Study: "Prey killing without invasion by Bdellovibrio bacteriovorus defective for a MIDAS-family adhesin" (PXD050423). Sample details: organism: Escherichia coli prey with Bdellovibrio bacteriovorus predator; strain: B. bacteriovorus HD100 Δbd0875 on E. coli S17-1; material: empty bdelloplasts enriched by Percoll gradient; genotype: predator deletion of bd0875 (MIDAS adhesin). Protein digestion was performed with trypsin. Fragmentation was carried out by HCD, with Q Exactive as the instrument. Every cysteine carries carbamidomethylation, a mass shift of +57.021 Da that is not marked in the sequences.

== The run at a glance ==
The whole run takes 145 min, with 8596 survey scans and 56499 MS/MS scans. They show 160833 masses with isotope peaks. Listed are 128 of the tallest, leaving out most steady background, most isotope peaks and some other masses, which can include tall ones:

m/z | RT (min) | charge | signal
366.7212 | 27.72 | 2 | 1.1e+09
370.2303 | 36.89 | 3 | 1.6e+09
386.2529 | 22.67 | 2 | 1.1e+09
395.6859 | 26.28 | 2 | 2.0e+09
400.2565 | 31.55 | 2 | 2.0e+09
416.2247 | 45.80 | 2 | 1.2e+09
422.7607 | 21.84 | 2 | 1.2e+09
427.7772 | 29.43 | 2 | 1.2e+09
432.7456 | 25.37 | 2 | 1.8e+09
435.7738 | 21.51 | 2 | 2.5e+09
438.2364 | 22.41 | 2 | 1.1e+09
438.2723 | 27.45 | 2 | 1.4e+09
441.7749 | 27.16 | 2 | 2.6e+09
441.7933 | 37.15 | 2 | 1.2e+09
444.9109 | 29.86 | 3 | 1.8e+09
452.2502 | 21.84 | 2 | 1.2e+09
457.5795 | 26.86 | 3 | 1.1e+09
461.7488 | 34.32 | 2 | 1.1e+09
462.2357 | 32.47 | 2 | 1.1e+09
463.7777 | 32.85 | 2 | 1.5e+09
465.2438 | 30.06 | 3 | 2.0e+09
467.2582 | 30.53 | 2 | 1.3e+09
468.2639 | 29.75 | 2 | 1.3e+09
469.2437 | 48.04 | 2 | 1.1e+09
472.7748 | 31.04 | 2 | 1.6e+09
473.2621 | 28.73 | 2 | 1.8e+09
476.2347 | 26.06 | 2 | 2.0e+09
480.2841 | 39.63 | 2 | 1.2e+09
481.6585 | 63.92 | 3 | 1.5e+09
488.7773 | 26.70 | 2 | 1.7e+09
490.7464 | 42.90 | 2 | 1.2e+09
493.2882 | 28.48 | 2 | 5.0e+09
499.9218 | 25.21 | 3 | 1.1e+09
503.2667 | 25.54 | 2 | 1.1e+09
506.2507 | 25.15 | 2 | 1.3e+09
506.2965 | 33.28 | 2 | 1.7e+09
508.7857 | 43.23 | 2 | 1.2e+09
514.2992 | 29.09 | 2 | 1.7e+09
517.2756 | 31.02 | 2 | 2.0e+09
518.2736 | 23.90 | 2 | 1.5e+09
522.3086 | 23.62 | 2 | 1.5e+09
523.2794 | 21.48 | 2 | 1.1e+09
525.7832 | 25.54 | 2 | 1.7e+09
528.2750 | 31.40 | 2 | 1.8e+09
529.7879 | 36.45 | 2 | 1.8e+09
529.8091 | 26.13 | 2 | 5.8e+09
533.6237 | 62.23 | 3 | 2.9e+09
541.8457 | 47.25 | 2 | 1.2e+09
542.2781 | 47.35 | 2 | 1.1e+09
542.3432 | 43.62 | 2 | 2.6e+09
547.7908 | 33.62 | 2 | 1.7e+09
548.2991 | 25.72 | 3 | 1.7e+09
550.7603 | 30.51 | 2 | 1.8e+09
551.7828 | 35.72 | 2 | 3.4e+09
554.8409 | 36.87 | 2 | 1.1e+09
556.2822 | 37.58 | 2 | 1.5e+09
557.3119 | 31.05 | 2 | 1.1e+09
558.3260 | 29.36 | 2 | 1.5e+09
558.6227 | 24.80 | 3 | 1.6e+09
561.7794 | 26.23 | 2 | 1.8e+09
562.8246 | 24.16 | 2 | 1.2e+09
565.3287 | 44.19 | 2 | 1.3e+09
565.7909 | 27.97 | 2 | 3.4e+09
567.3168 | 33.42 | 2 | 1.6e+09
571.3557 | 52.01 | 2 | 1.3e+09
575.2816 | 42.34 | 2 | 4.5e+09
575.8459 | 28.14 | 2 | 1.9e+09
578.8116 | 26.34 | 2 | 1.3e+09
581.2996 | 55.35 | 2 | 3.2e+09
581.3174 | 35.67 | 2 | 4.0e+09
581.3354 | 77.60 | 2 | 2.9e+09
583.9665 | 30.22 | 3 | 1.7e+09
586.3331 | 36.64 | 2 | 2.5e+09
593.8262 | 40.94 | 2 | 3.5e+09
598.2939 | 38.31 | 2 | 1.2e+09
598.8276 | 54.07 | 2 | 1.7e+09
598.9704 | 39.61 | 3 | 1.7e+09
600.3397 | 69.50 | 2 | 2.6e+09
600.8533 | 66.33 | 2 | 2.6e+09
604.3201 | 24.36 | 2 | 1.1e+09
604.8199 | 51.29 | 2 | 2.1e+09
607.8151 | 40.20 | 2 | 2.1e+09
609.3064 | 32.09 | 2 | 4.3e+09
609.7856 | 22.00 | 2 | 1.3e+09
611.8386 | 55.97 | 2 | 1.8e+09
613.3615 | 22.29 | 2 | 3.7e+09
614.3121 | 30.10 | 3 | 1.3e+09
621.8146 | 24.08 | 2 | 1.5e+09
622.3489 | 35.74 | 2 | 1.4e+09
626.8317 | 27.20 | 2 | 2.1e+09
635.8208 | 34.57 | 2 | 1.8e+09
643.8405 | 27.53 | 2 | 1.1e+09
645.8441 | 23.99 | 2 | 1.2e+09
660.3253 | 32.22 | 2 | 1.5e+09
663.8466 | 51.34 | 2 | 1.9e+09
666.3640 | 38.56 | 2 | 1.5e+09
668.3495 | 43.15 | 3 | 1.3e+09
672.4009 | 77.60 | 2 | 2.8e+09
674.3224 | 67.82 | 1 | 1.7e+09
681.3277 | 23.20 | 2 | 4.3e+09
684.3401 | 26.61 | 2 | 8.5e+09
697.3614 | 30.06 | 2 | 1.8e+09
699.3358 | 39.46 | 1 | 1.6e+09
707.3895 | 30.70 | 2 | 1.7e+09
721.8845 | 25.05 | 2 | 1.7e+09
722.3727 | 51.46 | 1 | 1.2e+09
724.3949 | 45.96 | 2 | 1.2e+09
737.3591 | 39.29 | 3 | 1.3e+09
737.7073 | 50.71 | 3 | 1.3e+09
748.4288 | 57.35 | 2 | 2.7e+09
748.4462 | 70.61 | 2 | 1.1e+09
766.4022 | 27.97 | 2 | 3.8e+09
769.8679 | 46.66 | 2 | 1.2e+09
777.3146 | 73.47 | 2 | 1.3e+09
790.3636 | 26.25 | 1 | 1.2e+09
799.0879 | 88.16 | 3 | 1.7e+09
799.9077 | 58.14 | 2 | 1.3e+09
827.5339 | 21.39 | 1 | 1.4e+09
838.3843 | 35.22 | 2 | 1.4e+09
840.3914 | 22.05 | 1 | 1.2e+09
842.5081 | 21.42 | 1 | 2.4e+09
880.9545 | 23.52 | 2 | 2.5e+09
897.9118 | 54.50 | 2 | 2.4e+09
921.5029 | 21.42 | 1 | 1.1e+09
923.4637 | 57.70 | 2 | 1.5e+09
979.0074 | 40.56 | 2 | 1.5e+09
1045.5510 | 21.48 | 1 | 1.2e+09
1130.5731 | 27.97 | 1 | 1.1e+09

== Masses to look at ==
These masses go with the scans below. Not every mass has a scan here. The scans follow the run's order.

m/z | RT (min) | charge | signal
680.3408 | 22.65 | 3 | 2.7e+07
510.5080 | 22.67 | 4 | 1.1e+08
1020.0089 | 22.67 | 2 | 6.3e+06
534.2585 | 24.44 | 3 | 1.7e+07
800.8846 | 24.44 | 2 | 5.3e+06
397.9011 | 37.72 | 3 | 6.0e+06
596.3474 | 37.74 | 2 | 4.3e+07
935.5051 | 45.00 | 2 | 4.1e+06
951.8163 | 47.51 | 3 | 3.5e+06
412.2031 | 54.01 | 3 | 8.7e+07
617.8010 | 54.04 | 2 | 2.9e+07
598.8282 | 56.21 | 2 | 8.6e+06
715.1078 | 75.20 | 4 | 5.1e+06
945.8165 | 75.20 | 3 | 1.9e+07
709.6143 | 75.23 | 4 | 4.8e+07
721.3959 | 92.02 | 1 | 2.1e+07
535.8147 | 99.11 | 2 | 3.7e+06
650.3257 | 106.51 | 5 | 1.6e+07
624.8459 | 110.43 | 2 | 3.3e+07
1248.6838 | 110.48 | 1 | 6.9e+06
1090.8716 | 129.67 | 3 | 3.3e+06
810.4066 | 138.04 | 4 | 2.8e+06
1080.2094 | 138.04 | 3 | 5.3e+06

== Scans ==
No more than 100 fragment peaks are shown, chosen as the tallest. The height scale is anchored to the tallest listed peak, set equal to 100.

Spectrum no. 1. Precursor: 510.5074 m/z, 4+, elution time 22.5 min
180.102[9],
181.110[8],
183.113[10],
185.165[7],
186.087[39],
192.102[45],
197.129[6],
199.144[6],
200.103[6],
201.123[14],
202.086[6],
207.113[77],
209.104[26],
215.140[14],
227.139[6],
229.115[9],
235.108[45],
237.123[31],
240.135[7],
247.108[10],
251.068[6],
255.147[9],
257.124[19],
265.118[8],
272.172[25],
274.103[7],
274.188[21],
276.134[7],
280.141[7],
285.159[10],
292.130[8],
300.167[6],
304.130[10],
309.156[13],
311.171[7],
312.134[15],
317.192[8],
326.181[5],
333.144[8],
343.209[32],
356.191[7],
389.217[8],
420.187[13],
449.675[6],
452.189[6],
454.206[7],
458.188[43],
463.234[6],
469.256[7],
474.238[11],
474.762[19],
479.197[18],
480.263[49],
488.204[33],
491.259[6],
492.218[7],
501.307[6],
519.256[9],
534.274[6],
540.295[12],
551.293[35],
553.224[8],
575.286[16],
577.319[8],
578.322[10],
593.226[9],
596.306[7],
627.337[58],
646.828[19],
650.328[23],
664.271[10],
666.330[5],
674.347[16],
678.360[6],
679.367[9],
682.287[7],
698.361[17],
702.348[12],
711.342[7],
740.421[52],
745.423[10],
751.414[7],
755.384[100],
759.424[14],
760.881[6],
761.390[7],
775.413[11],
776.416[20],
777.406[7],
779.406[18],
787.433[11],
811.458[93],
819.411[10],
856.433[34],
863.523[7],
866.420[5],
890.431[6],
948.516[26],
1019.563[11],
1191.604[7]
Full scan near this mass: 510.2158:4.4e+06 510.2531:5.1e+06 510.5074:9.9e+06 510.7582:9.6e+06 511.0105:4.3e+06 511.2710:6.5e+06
Peaks accounted for: 272.172 is y2; 343.209 is y3; 480.263 is y4; 627.337 is y5; 740.421 is y6; 811.458 is y7; 948.516 is y8; 474.762 is y8++; 1019.563 is y9; 1191.604 is y11; 596.306 is y11++; 646.828 is y12++; 760.881 is y14++; 235.108 is b2; 292.130 is b3; 420.187 is b4; 519.256 is b5; 255.147 is y2-NH3; 326.181 is y3-NH3; 702.348 is y13-H2O++; 207.113 is a2; 491.259 is a5; 257.124 is internal AGQ; 274.103 is internal TGD; 280.141 is internal AHA; 285.159 is internal GQV; 356.191 is internal AGQV; 469.256 is internal HAIF
Suggested sequence: YAGQVVETGDAHAIFHAPR [almost certain, 99%]

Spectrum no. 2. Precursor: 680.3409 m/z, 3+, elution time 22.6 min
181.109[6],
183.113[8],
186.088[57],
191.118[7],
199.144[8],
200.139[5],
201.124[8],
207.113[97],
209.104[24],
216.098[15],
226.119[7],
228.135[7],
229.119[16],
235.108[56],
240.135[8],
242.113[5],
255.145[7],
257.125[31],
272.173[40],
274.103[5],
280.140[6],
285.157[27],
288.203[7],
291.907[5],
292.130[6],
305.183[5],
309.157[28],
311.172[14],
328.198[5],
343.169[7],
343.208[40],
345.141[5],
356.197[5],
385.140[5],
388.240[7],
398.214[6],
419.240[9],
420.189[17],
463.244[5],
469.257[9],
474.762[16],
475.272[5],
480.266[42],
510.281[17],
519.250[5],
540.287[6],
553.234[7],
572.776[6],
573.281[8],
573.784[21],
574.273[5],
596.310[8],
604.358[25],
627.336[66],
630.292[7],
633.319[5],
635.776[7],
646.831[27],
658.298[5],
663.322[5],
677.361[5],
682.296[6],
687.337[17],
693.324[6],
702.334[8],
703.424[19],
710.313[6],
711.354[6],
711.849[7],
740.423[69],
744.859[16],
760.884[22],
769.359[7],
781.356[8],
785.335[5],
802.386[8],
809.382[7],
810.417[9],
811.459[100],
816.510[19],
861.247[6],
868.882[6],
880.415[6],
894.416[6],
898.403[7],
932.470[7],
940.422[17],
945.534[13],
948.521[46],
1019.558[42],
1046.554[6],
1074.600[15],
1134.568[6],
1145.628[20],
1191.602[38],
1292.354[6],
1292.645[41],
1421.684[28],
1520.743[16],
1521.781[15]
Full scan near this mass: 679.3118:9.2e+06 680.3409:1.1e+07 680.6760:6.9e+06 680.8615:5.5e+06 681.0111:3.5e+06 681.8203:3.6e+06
Same neutral mass as scan 1, in a different charge state and at about the same time. The peaks in common include that scan's y7, y8, y8++, y9, y11, y11++, y12++ and y14++.
Peaks accounted for: 272.173 is y2; 343.208 is y3; 480.266 is y4; 627.336 is y5; 740.423 is y6; 811.459 is y7; 948.521 is y8; 474.762 is y8++; 1019.558 is y9; 510.281 is y9++; 1134.568 is y10; 1191.602 is y11; 596.310 is y11++; 1292.645 is y12; 646.831 is y12++; 1421.684 is y13; 711.354 is y13++; 1520.743 is y14; 760.884 is y14++; 810.417 is y15++; 235.108 is b2; 292.130 is b3; 420.189 is b4; 519.250 is b5; 255.145 is y2-NH3; 463.244 is y4-NH3; 702.334 is y13-H2O++; 207.113 is a2; 181.109 is internal AH-CO; 186.088 is internal GQ; 199.144 is internal VV; 200.139 is internal QV-CO; 201.124 is internal VE-CO; 209.104 is internal AH; 228.135 is internal QV; 229.119 is internal VE; 257.125 is internal AGQ; 274.103 is internal TGD; 280.140 is internal AHA; 285.157 is internal GQV; 345.141 is internal TGDA; 469.257 is internal HAIF
Suggested sequence: YAGQVVETGDAHAIFHAPR [almost certain, 99%]

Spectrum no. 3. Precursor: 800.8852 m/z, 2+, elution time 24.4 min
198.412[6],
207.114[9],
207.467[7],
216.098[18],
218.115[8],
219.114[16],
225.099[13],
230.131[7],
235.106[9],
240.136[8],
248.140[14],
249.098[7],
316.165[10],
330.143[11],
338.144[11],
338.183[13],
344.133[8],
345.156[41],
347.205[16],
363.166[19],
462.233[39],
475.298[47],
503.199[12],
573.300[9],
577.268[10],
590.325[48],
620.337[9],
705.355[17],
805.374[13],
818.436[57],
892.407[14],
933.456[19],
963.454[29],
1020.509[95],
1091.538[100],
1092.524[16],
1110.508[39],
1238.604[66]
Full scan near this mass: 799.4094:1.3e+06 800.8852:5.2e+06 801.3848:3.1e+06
Peaks accounted for: 475.298 is y4; 590.325 is y5; 705.355 is y6; 818.436 is y7; 933.456 is y8; 1020.509 is y9; 1091.538 is y10; 1238.604 is y11; 235.106 is b2; 363.166 is b3; 573.300 is y5-NH3; 345.156 is b3-H2O; 207.114 is a2; 216.098 is internal SQ; 219.114 is internal FA
Suggested sequence: FSQFASDLDDATRK [almost certain, 99%]

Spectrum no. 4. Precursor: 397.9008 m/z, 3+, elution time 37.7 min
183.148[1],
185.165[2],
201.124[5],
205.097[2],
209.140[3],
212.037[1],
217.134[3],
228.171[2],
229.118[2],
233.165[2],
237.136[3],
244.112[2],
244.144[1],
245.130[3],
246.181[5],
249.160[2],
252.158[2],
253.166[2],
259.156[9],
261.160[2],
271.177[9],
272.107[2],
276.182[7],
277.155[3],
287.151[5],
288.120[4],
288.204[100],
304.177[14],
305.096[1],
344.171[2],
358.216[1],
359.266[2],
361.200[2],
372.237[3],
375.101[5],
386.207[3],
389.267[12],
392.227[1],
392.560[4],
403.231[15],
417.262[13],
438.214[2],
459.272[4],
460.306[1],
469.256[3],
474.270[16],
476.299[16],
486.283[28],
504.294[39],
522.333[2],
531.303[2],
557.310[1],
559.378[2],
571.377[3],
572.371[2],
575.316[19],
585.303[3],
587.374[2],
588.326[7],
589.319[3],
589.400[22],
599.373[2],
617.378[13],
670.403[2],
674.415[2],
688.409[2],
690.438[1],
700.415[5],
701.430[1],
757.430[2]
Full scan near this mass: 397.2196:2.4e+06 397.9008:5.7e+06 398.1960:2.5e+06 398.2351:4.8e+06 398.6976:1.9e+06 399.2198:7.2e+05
Peaks accounted for: 288.204 is y2; 403.231 is y3; 474.270 is y4; 575.316 is y5; 304.177 is b2; 417.262 is b3; 504.294 is b4; 617.378 is b5; 271.177 is y2-NH3; 386.207 is y3-NH3; 557.310 is y5-H2O; 287.151 is b2-NH3; 486.283 is b4-H2O; 599.373 is b5-H2O; 700.415 is b6-H2O; 276.182 is a2; 389.267 is a3; 476.299 is a4; 392.227 is p-NH3+++; 201.124 is internal LS; 229.118 is internal DL; 233.165 is internal FL-CO; 261.160 is internal FL; 288.120 is internal TAD
Suggested sequence: RFLSLTADLR [almost certain, 99%]

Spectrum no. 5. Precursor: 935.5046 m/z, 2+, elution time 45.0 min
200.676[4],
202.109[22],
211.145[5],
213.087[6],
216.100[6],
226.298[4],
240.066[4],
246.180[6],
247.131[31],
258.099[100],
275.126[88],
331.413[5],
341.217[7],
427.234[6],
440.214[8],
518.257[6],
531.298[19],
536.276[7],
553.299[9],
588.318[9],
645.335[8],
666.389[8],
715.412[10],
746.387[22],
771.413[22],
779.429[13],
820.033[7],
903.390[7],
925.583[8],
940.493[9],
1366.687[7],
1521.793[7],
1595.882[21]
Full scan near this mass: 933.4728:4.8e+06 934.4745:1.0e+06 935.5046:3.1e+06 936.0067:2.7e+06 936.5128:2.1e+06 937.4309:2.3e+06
Peaks accounted for: 246.180 is y2; 531.298 is y5; 588.318 is y6; 645.335 is y7; 746.387 is y8; 1595.882 is y16; 275.126 is b2; 940.493 is b8; 247.131 is a2; 213.087 is internal PD; 216.100 is internal TGG; 341.217 is internal INL; 440.214 is internal PDIN; 553.299 is internal PDINL
Suggested sequence: HHPDINLILATGGPGMVK [highly likely, 90%]

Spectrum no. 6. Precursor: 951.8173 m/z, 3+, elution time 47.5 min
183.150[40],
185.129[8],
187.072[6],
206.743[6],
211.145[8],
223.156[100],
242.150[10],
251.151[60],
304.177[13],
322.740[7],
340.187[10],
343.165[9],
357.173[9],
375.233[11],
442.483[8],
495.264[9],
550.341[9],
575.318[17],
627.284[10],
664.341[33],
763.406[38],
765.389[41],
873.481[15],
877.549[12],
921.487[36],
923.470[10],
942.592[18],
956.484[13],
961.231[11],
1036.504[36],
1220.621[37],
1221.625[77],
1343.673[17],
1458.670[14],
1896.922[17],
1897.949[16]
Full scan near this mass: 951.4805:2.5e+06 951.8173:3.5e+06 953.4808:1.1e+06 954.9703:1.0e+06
Peaks accounted for: 375.233 is y3; 575.318 is y5; 873.481 is y8; 251.151 is b2; 664.341 is b7; 763.406 is b8; 1896.922 is y18-CH4SO; 1036.504 is y19-NH3++; 304.177 is b3-H2O; 223.156 is a2; 183.150 is internal PI-CO; 185.129 is internal IA; 211.145 is internal PI; 242.150 is internal QL; 340.187 is internal PIE
Suggested sequence: HIAGGDLVKPIEVDGSNEM[Oxidation]GQLAESLR picked at isotope +2 [about even, 60%]

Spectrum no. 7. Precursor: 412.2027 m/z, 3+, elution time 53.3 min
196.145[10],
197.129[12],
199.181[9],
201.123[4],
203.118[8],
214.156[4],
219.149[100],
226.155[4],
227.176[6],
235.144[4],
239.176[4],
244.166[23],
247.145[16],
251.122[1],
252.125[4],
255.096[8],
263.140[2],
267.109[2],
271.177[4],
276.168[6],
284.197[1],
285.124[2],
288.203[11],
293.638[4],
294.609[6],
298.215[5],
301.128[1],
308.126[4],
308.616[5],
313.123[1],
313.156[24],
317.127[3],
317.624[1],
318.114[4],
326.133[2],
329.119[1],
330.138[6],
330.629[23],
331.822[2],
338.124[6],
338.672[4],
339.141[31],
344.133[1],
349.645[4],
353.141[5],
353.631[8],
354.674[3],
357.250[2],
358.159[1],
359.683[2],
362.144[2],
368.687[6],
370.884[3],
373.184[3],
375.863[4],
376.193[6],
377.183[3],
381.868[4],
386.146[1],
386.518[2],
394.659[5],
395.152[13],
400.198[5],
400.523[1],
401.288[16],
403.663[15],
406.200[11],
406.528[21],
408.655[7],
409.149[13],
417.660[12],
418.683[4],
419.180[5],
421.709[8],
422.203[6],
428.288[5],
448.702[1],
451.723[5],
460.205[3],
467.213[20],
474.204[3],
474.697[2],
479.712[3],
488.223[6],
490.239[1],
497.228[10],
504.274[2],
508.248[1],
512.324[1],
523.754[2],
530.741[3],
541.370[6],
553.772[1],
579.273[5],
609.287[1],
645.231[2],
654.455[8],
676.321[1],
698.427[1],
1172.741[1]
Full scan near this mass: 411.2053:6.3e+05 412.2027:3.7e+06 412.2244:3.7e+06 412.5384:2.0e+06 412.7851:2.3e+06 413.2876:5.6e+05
Peaks accounted for: 288.203 is y2; 401.288 is y3; 368.687 is y6++; 448.702 is y7++; 497.228 is y8++; 331.822 is y8+++; 553.772 is y9++; 271.177 is y2-NH3; 359.683 is y6-H2O++; 488.223 is y8-H2O++; 214.156 is a2; 406.200 is p-H2O+++; 406.528 is p-NH3+++
Suggested sequence: QLPCPAELLR and a calcium ion in place of two protons (+37.947 Da), position not fixed by the fragments [about even, 40%]

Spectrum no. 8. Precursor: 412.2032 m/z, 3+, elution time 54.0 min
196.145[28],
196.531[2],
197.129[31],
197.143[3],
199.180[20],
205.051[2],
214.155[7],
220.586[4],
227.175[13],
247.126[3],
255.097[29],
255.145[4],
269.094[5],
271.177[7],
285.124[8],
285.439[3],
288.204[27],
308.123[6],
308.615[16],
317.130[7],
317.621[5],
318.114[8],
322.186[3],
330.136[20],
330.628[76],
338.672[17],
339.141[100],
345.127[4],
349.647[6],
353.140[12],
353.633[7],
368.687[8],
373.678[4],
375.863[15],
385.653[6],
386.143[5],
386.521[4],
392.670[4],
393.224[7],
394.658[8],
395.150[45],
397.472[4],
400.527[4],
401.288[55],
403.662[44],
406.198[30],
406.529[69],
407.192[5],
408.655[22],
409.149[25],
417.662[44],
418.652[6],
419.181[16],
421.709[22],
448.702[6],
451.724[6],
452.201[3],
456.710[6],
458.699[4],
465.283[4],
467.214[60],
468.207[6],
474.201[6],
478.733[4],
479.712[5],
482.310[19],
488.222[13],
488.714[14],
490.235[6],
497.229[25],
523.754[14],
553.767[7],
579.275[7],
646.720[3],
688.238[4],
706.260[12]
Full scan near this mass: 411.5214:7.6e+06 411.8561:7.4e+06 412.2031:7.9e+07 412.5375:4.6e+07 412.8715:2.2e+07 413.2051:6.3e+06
Peaks accounted for: 288.204 is y2; 401.288 is y3; 368.687 is y6++; 448.702 is y7++; 497.229 is y8++; 553.767 is y9++; 271.177 is y2-NH3; 488.222 is y8-H2O++; 488.714 is y8-NH3++; 214.155 is a2; 406.198 is p-H2O+++; 406.529 is p-NH3+++
Suggested sequence: QLPCPAELLR plus a calcium ion in place of two protons (+37.947 Da), site not determined [highly likely, 90%]

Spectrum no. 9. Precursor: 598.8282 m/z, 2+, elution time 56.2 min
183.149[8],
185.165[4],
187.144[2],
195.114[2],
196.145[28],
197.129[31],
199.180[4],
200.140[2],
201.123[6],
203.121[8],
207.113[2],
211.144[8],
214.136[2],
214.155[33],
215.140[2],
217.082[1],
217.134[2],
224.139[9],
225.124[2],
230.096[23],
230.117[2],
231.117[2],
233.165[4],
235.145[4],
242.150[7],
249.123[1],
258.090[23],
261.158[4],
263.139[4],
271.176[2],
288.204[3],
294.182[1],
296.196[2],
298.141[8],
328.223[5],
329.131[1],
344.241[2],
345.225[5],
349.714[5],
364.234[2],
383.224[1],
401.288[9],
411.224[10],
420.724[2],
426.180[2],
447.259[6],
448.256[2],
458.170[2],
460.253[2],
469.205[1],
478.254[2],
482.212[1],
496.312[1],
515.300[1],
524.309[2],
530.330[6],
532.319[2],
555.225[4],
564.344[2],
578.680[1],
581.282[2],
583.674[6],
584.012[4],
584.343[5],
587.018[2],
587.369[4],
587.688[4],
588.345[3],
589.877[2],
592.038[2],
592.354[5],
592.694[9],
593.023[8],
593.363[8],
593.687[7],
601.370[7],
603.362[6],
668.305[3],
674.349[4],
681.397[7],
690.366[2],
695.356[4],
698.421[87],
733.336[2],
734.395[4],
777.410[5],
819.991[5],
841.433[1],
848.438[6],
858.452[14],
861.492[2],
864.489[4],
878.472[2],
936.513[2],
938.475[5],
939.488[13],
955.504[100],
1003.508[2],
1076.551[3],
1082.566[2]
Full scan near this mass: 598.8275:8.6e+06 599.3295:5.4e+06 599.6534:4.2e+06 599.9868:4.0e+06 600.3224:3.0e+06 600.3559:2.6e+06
Against scan 8, this peptide measures about 37.95 Da lighter. Shared peaks include scan 8's y2 and y3. Moved by the same mass, divided by the ion's charge: that scan's y6++ to 349.714, y8++ to 478.254.
Peaks accounted for: 288.204 is y2; 401.288 is y3; 530.330 is y4; 601.370 is y5; 698.421 is y6; 349.714 is y6++; 858.452 is y7; 955.504 is y8; 478.254 is y8++; 242.150 is b2; 271.176 is y2-NH3; 584.343 is y5-NH3; 681.397 is y6-NH3; 841.433 is y7-NH3; 420.724 is y7-H2O++; 938.475 is y8-NH3; 224.139 is b2-H2O; 225.124 is b2-NH3; 482.212 is b4-NH3; 214.155 is a2; 183.149 is internal LP-CO; 211.144 is internal LP; 230.096 is internal PC-CO; 258.090 is internal PC; 298.141 is internal PAE; 329.131 is internal CPA; 411.224 is internal PAEL; 426.180 is internal PCPA; 458.170 is internal CPAE; 524.309 is internal PAELL; 555.225 is internal PCPAE; 668.305 is internal PCPAEL
Suggested sequence: QLPCPAELLR [almost certain, 99%]

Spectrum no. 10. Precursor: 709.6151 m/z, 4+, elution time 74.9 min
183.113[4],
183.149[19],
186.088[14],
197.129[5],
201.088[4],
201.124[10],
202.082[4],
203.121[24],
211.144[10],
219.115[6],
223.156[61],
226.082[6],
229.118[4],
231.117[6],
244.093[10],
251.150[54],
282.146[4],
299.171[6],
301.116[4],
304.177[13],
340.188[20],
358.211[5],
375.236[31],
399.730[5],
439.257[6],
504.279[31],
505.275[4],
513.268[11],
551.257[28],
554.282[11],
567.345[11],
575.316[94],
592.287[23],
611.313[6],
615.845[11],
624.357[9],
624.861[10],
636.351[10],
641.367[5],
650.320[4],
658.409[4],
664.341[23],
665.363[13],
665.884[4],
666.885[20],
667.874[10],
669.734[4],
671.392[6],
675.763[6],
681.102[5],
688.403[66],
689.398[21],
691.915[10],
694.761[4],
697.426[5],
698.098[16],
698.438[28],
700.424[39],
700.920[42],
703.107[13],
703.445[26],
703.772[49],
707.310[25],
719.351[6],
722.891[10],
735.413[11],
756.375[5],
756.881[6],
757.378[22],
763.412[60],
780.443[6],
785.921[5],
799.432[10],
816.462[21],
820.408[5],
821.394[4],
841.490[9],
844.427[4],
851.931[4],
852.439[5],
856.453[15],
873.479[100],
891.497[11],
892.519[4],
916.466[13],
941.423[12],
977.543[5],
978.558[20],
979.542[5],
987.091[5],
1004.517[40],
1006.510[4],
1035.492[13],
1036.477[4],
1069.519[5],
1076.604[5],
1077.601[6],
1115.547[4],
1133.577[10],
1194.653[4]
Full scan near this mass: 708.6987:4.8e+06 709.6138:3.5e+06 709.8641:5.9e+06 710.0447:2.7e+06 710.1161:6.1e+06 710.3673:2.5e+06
Peaks accounted for: 375.236 is y3; 504.279 is y4; 575.316 is y5; 688.403 is y6; 816.462 is y7; 873.479 is y8; 1004.517 is y9; 1133.577 is y10; 251.150 is b2; 551.257 is b6; 664.341 is b7; 763.412 is b8; 891.497 is b9; 615.845 is b12++; 722.891 is b14++; 851.931 is b17++; 916.466 is b18++; 611.313 is b18+++; 358.211 is y3-NH3; 799.432 is y7-NH3; 399.730 is y7-H2O++; 856.453 is y8-NH3; 1115.547 is y10-H2O; 304.177 is b3-H2O; 785.921 is b16-H2O++; 223.156 is a2; 636.351 is a7; 735.413 is a8; 183.113 is internal SL-H2O; 183.149 is internal PI-CO; 186.088 is internal GQ; 201.088 is internal AE; 201.124 is internal SL; 202.082 is internal SN; 211.144 is internal PI; 226.082 is internal NE-H2O; 229.118 is internal DL; 244.093 is internal NE; 299.171 is internal GQL; 301.116 is internal AGGD; 340.188 is internal PIE; 439.257 is internal PIEV; 554.282 is internal PIEVD; 852.439 is b17++ isotope
Suggested sequence: HIAGGDLVKPIEVDGSNEMGQLAESLR [almost certain, 99%]

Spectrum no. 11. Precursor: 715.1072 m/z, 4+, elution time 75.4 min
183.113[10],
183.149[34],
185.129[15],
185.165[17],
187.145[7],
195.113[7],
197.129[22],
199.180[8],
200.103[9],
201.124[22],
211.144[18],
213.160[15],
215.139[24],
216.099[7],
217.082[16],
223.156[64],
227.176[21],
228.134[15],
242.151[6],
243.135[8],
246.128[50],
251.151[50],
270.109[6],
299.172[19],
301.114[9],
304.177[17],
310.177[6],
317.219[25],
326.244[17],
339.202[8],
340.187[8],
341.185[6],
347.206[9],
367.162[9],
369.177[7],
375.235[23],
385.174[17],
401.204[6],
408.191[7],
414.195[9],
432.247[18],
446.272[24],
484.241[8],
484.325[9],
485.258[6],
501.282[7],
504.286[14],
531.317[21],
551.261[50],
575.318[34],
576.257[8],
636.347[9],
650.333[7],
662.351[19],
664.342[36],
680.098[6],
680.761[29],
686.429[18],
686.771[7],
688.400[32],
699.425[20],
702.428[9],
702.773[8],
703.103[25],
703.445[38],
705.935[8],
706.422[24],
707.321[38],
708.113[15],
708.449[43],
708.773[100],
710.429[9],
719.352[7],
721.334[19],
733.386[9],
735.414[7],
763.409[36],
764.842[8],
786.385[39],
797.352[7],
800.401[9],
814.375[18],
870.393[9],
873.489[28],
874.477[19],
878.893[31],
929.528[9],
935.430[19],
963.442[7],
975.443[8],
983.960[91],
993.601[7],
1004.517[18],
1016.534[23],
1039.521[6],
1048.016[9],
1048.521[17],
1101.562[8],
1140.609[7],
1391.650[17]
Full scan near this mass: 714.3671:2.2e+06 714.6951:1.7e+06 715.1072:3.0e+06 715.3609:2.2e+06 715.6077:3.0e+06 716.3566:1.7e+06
Against scan 10, this peptide measures about 21.97 Da heavier. Recurring here: scan 10's b7, b8, y3, y4, y5, y6, y8 and y9.
Peaks accounted for: 375.235 is y3; 504.286 is y4; 575.318 is y5; 688.400 is y6; 873.489 is y8; 1004.517 is y9; 707.321 is y13++; 764.842 is y14++; 814.375 is y15++; 878.893 is y16++; 935.430 is y17++; 983.960 is y18++; 1048.016 is y19++; 251.151 is b2; 551.261 is b6; 664.342 is b7; 763.409 is b8; 870.393 is y16-NH3++; 975.443 is y18-NH3++; 304.177 is b3-H2O; 874.477 is b9-NH3; 223.156 is a2; 636.347 is a7; 735.414 is a8; 242.151 is internal IAG; 299.172 is internal GQL; 301.114 is internal AGGD; 340.187 is internal PIE; 401.204 is internal LAES; 1048.521 is y19++ isotope
Suggested sequence: HIAGGDLVKPIEVDGSNEMGQLAESLR + a sodium ion in place of a proton (+21.982 Da) (site open) [highly likely, 90%]

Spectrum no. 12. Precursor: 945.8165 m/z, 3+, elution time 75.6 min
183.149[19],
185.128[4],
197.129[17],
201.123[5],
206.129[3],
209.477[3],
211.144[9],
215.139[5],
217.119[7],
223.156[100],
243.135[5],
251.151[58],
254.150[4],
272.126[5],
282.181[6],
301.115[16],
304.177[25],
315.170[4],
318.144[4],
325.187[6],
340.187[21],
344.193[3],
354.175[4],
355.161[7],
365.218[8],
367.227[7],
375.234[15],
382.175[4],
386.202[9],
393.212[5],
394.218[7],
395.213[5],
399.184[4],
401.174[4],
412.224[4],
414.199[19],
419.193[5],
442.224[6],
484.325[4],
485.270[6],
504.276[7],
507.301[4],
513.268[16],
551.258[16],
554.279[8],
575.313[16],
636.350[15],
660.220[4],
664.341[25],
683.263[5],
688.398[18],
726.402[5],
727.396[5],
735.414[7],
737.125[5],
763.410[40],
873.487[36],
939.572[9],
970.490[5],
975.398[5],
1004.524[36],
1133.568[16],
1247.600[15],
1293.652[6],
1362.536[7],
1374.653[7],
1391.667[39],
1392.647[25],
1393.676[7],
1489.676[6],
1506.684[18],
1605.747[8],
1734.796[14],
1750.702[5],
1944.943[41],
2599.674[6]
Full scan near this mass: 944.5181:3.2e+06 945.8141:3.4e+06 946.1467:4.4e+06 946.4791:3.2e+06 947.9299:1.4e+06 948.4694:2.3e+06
Same neutral mass as scan 10, in a different charge state. Shared peaks include scan 10's b8, y3, y4, y5, y6, y8, y9 and y10.
Peaks accounted for: 375.234 is y3; 504.276 is y4; 575.313 is y5; 688.398 is y6; 873.487 is y8; 1004.524 is y9; 1133.568 is y10; 1247.600 is y11; 1391.667 is y13; 1506.684 is y14; 1605.747 is y15; 1734.796 is y16; 1944.943 is y18; 251.151 is b2; 551.258 is b6; 664.341 is b7; 763.410 is b8; 1374.653 is y13-NH3; 1489.676 is y14-NH3; 304.177 is b3-H2O; 223.156 is a2; 636.350 is a7; 735.414 is a8; 183.149 is internal PI-CO; 185.128 is internal IA; 201.123 is internal SL; 211.144 is internal PI; 215.139 is internal IE-CO; 243.135 is internal IE; 272.126 is internal VDG; 301.115 is internal AGGD; 340.187 is internal PIE; 554.279 is internal PIEVD
Suggested sequence: HIAGGDLVKPIEVDGSNEMGQLAESLR [almost certain, 99%]

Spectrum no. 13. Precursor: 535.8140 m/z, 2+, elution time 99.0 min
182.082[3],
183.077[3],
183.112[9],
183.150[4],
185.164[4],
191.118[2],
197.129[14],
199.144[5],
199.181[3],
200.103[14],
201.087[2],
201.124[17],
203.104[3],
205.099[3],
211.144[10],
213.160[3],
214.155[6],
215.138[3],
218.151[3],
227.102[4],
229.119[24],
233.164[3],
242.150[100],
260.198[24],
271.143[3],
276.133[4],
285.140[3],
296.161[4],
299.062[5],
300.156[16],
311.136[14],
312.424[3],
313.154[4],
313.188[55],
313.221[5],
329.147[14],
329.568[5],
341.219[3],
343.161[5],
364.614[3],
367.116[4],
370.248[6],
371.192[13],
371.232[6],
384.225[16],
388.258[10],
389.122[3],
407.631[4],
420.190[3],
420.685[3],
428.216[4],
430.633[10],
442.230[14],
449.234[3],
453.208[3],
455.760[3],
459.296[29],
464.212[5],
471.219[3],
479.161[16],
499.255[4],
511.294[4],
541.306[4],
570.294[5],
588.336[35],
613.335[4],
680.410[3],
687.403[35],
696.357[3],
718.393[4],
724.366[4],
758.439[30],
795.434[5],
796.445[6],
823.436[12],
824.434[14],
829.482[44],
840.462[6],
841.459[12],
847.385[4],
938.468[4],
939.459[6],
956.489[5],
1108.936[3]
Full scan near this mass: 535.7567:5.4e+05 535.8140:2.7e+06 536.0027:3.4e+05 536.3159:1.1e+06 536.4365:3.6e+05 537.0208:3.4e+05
Peaks accounted for: 260.198 is y2; 388.258 is y3; 459.296 is y4; 588.336 is y5; 687.403 is y6; 758.439 is y7; 829.482 is y8; 242.150 is b2; 313.188 is b3; 384.225 is b4; 370.248 is y3-H2O; 371.232 is y3-NH3; 214.155 is a2; 183.077 is internal EA-H2O; 200.103 is internal AQ; 201.087 is internal EA; 201.124 is internal VE-CO; 229.119 is internal VE; 300.156 is internal AVE; 311.136 is internal EAQ-H2O; 329.147 is internal EAQ; 341.219 is internal VAAV; 371.192 is internal AAVE; 428.216 is internal VEAQ; 442.230 is internal EAQL
Suggested sequence: [Carbamyl]-VVAAVEAQLK [highly likely, 85%]

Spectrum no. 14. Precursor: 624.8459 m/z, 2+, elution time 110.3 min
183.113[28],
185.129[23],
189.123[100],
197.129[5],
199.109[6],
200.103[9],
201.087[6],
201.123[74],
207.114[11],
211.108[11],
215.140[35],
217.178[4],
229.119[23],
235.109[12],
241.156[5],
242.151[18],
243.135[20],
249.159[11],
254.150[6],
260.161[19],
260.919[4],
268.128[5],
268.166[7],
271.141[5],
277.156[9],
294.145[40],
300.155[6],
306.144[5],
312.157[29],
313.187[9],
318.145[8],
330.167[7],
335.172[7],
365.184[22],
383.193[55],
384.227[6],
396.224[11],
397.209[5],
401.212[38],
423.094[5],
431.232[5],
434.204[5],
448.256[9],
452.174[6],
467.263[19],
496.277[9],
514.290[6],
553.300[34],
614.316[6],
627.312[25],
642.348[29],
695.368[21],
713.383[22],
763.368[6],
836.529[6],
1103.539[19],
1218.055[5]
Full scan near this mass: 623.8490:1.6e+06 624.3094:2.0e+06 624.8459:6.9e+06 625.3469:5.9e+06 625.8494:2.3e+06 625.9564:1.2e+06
Peaks accounted for: 189.123 is y2; 260.161 is y3; 229.119 is b2; 330.167 is b3; 514.290 is b5; 642.348 is b7; 713.383 is b8; 242.151 is y3-H2O; 211.108 is b2-H2O; 312.157 is b3-H2O; 383.193 is b4-H2O; 496.277 is b5-H2O; 553.300 is b6-H2O; 695.368 is b8-H2O; 201.123 is a2; 185.129 is internal AL; 200.103 is internal GAA; 207.114 is internal AY-CO; 235.109 is internal AY; 249.159 is internal YL-CO; 277.156 is internal YL; 306.144 is internal AAY; 313.187 is internal ALGA
Suggested sequence: EVTALGAAYLAGL [almost certain, 99%]

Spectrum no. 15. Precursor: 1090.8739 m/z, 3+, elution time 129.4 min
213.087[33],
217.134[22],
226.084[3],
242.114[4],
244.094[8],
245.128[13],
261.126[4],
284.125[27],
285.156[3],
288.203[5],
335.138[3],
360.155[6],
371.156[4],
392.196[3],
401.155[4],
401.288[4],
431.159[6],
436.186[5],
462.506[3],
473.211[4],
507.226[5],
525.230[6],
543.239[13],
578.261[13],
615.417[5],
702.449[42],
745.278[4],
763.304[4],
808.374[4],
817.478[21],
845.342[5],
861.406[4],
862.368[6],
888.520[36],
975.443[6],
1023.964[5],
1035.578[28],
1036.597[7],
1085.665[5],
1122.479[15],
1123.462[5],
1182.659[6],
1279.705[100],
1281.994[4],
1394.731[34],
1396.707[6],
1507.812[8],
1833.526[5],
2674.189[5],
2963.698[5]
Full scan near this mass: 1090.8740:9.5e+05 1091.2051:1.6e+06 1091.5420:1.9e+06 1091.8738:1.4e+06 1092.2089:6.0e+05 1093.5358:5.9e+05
Peaks accounted for: 288.203 is y2; 401.288 is y3; 615.417 is y5; 702.449 is y6; 817.478 is y7; 888.520 is y8; 1035.578 is y9; 1182.659 is y10; 1279.705 is y11; 1394.731 is y12; 1507.812 is y13; 285.156 is b3; 862.368 is b8; 975.443 is b9; 1122.479 is b10; 745.278 is b7-H2O; 845.342 is b8-NH3; 213.087 is internal PD; 217.134 is internal PF-CO; 226.084 is internal NE-H2O; 244.094 is internal NE; 245.128 is internal PF; 261.126 is internal LM[Oxidation]; 284.125 is internal PDA; 360.155 is internal DPF; 371.156 is internal PDAS; 392.196 is internal PFF; 431.159 is internal M[Oxidation]PDA; 507.226 is internal M[Oxidation]VLM[Oxidation]; 543.239 is internal PDASTA; 578.261 is internal PFFAD
Suggested sequence: GINESDM[Oxidation]VLM[Oxidation]PDASTAVIDPFFADSTLIIR [almost certain, 99%]

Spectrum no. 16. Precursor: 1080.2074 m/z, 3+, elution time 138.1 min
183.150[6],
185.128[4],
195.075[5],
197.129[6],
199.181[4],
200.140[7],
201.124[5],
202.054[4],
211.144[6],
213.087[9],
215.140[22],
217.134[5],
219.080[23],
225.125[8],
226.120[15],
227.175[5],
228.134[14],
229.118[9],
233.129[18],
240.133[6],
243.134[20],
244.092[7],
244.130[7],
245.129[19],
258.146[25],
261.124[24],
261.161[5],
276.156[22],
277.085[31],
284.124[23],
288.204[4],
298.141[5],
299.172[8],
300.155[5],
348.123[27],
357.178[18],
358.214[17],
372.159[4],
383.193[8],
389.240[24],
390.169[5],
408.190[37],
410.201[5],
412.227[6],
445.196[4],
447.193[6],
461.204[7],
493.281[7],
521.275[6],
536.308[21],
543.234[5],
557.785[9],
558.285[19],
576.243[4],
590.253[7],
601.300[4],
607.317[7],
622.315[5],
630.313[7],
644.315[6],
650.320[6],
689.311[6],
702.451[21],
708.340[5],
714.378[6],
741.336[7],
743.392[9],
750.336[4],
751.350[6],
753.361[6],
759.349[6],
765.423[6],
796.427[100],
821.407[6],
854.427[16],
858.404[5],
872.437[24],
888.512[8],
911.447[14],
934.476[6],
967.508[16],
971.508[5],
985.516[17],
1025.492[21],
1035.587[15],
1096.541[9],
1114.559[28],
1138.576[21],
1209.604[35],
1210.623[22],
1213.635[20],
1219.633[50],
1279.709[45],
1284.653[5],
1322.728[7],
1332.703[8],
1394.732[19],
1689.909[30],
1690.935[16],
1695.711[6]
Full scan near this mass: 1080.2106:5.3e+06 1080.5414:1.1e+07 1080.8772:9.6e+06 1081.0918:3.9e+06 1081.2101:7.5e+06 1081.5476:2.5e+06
Peaks accounted for: 276.156 is y2; 389.240 is y3; 536.308 is y4; 796.427 is y6; 911.447 is y7; 1025.492 is y8; 1138.576 is y9; 1209.604 is y10; 243.134 is b2; 300.155 is b3; 644.315 is b6; 759.349 is b7; 872.437 is b8; 985.516 is b9; 1114.559 is b10; 557.785 is b10++; 1213.635 is b11; 607.317 is b11++; 1284.653 is b12; 258.146 is y2-H2O; 225.125 is b2-H2O; 383.193 is b4-H2O; 741.336 is b7-H2O; 854.427 is b8-H2O; 967.508 is b9-H2O; 1096.541 is b10-H2O; 215.140 is a2; 299.172 is internal NIA; 348.123 is internal AM[Oxidation]E; 357.178 is internal LEN; 372.159 is internal M[Oxidation]EL-H2O; 390.169 is internal M[Oxidation]EL; 408.190 is internal PYF; 447.193 is internal EVAM[Oxidation]; 461.204 is internal AM[Oxidation]EL; 521.275 is internal PYFI; 650.320 is internal PYFIE
Suggested sequence: ELGTKDDLLEVAM[Oxidation]ELENIALNDPYFIEK [almost certain, 99%]

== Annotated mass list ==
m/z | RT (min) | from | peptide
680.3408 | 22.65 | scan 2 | YAGQVVETGDAHAIFHAPR
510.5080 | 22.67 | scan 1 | YAGQVVETGDAHAIFHAPR
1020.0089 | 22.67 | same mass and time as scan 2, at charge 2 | YAGQVVETGDAHAIFHAPR
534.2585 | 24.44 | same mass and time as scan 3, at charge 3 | FSQFASDLDDATRK
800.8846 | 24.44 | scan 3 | FSQFASDLDDATRK
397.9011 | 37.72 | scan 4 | RFLSLTADLR
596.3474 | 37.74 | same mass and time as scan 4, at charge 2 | RFLSLTADLR
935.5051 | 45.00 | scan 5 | HHPDINLILATGGPGMVK
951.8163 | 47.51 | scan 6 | HIAGGDLVKPIEVDGSNEM[Oxidation]GQLAESLR picked at isotope +2 (uncertain)
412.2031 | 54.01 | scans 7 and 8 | QLPCPAELLR, carrying a calcium ion in place of two protons (+37.947 Da) at an undetermined site
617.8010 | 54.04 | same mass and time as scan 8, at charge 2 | QLPCPAELLR, carrying a calcium ion in place of two protons (+37.947 Da) at an undetermined site
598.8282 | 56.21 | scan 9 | QLPCPAELLR
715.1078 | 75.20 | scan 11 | HIAGGDLVKPIEVDGSNEMGQLAESLR and a sodium ion in place of a proton (+21.982 Da), position not fixed by the fragments
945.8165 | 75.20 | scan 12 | HIAGGDLVKPIEVDGSNEMGQLAESLR
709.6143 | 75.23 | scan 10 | HIAGGDLVKPIEVDGSNEMGQLAESLR
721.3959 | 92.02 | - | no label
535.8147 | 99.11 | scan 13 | [Carbamyl]-VVAAVEAQLK
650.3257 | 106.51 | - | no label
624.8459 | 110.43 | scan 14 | EVTALGAAYLAGL
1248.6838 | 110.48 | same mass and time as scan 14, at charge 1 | EVTALGAAYLAGL
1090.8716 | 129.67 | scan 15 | GINESDM[Oxidation]VLM[Oxidation]PDASTAVIDPFFADSTLIIR
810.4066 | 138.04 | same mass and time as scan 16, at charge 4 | ELGTKDDLLEVAM[Oxidation]ELENIALNDPYFIEK
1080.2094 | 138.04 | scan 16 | ELGTKDDLLEVAM[Oxidation]ELENIALNDPYFIEK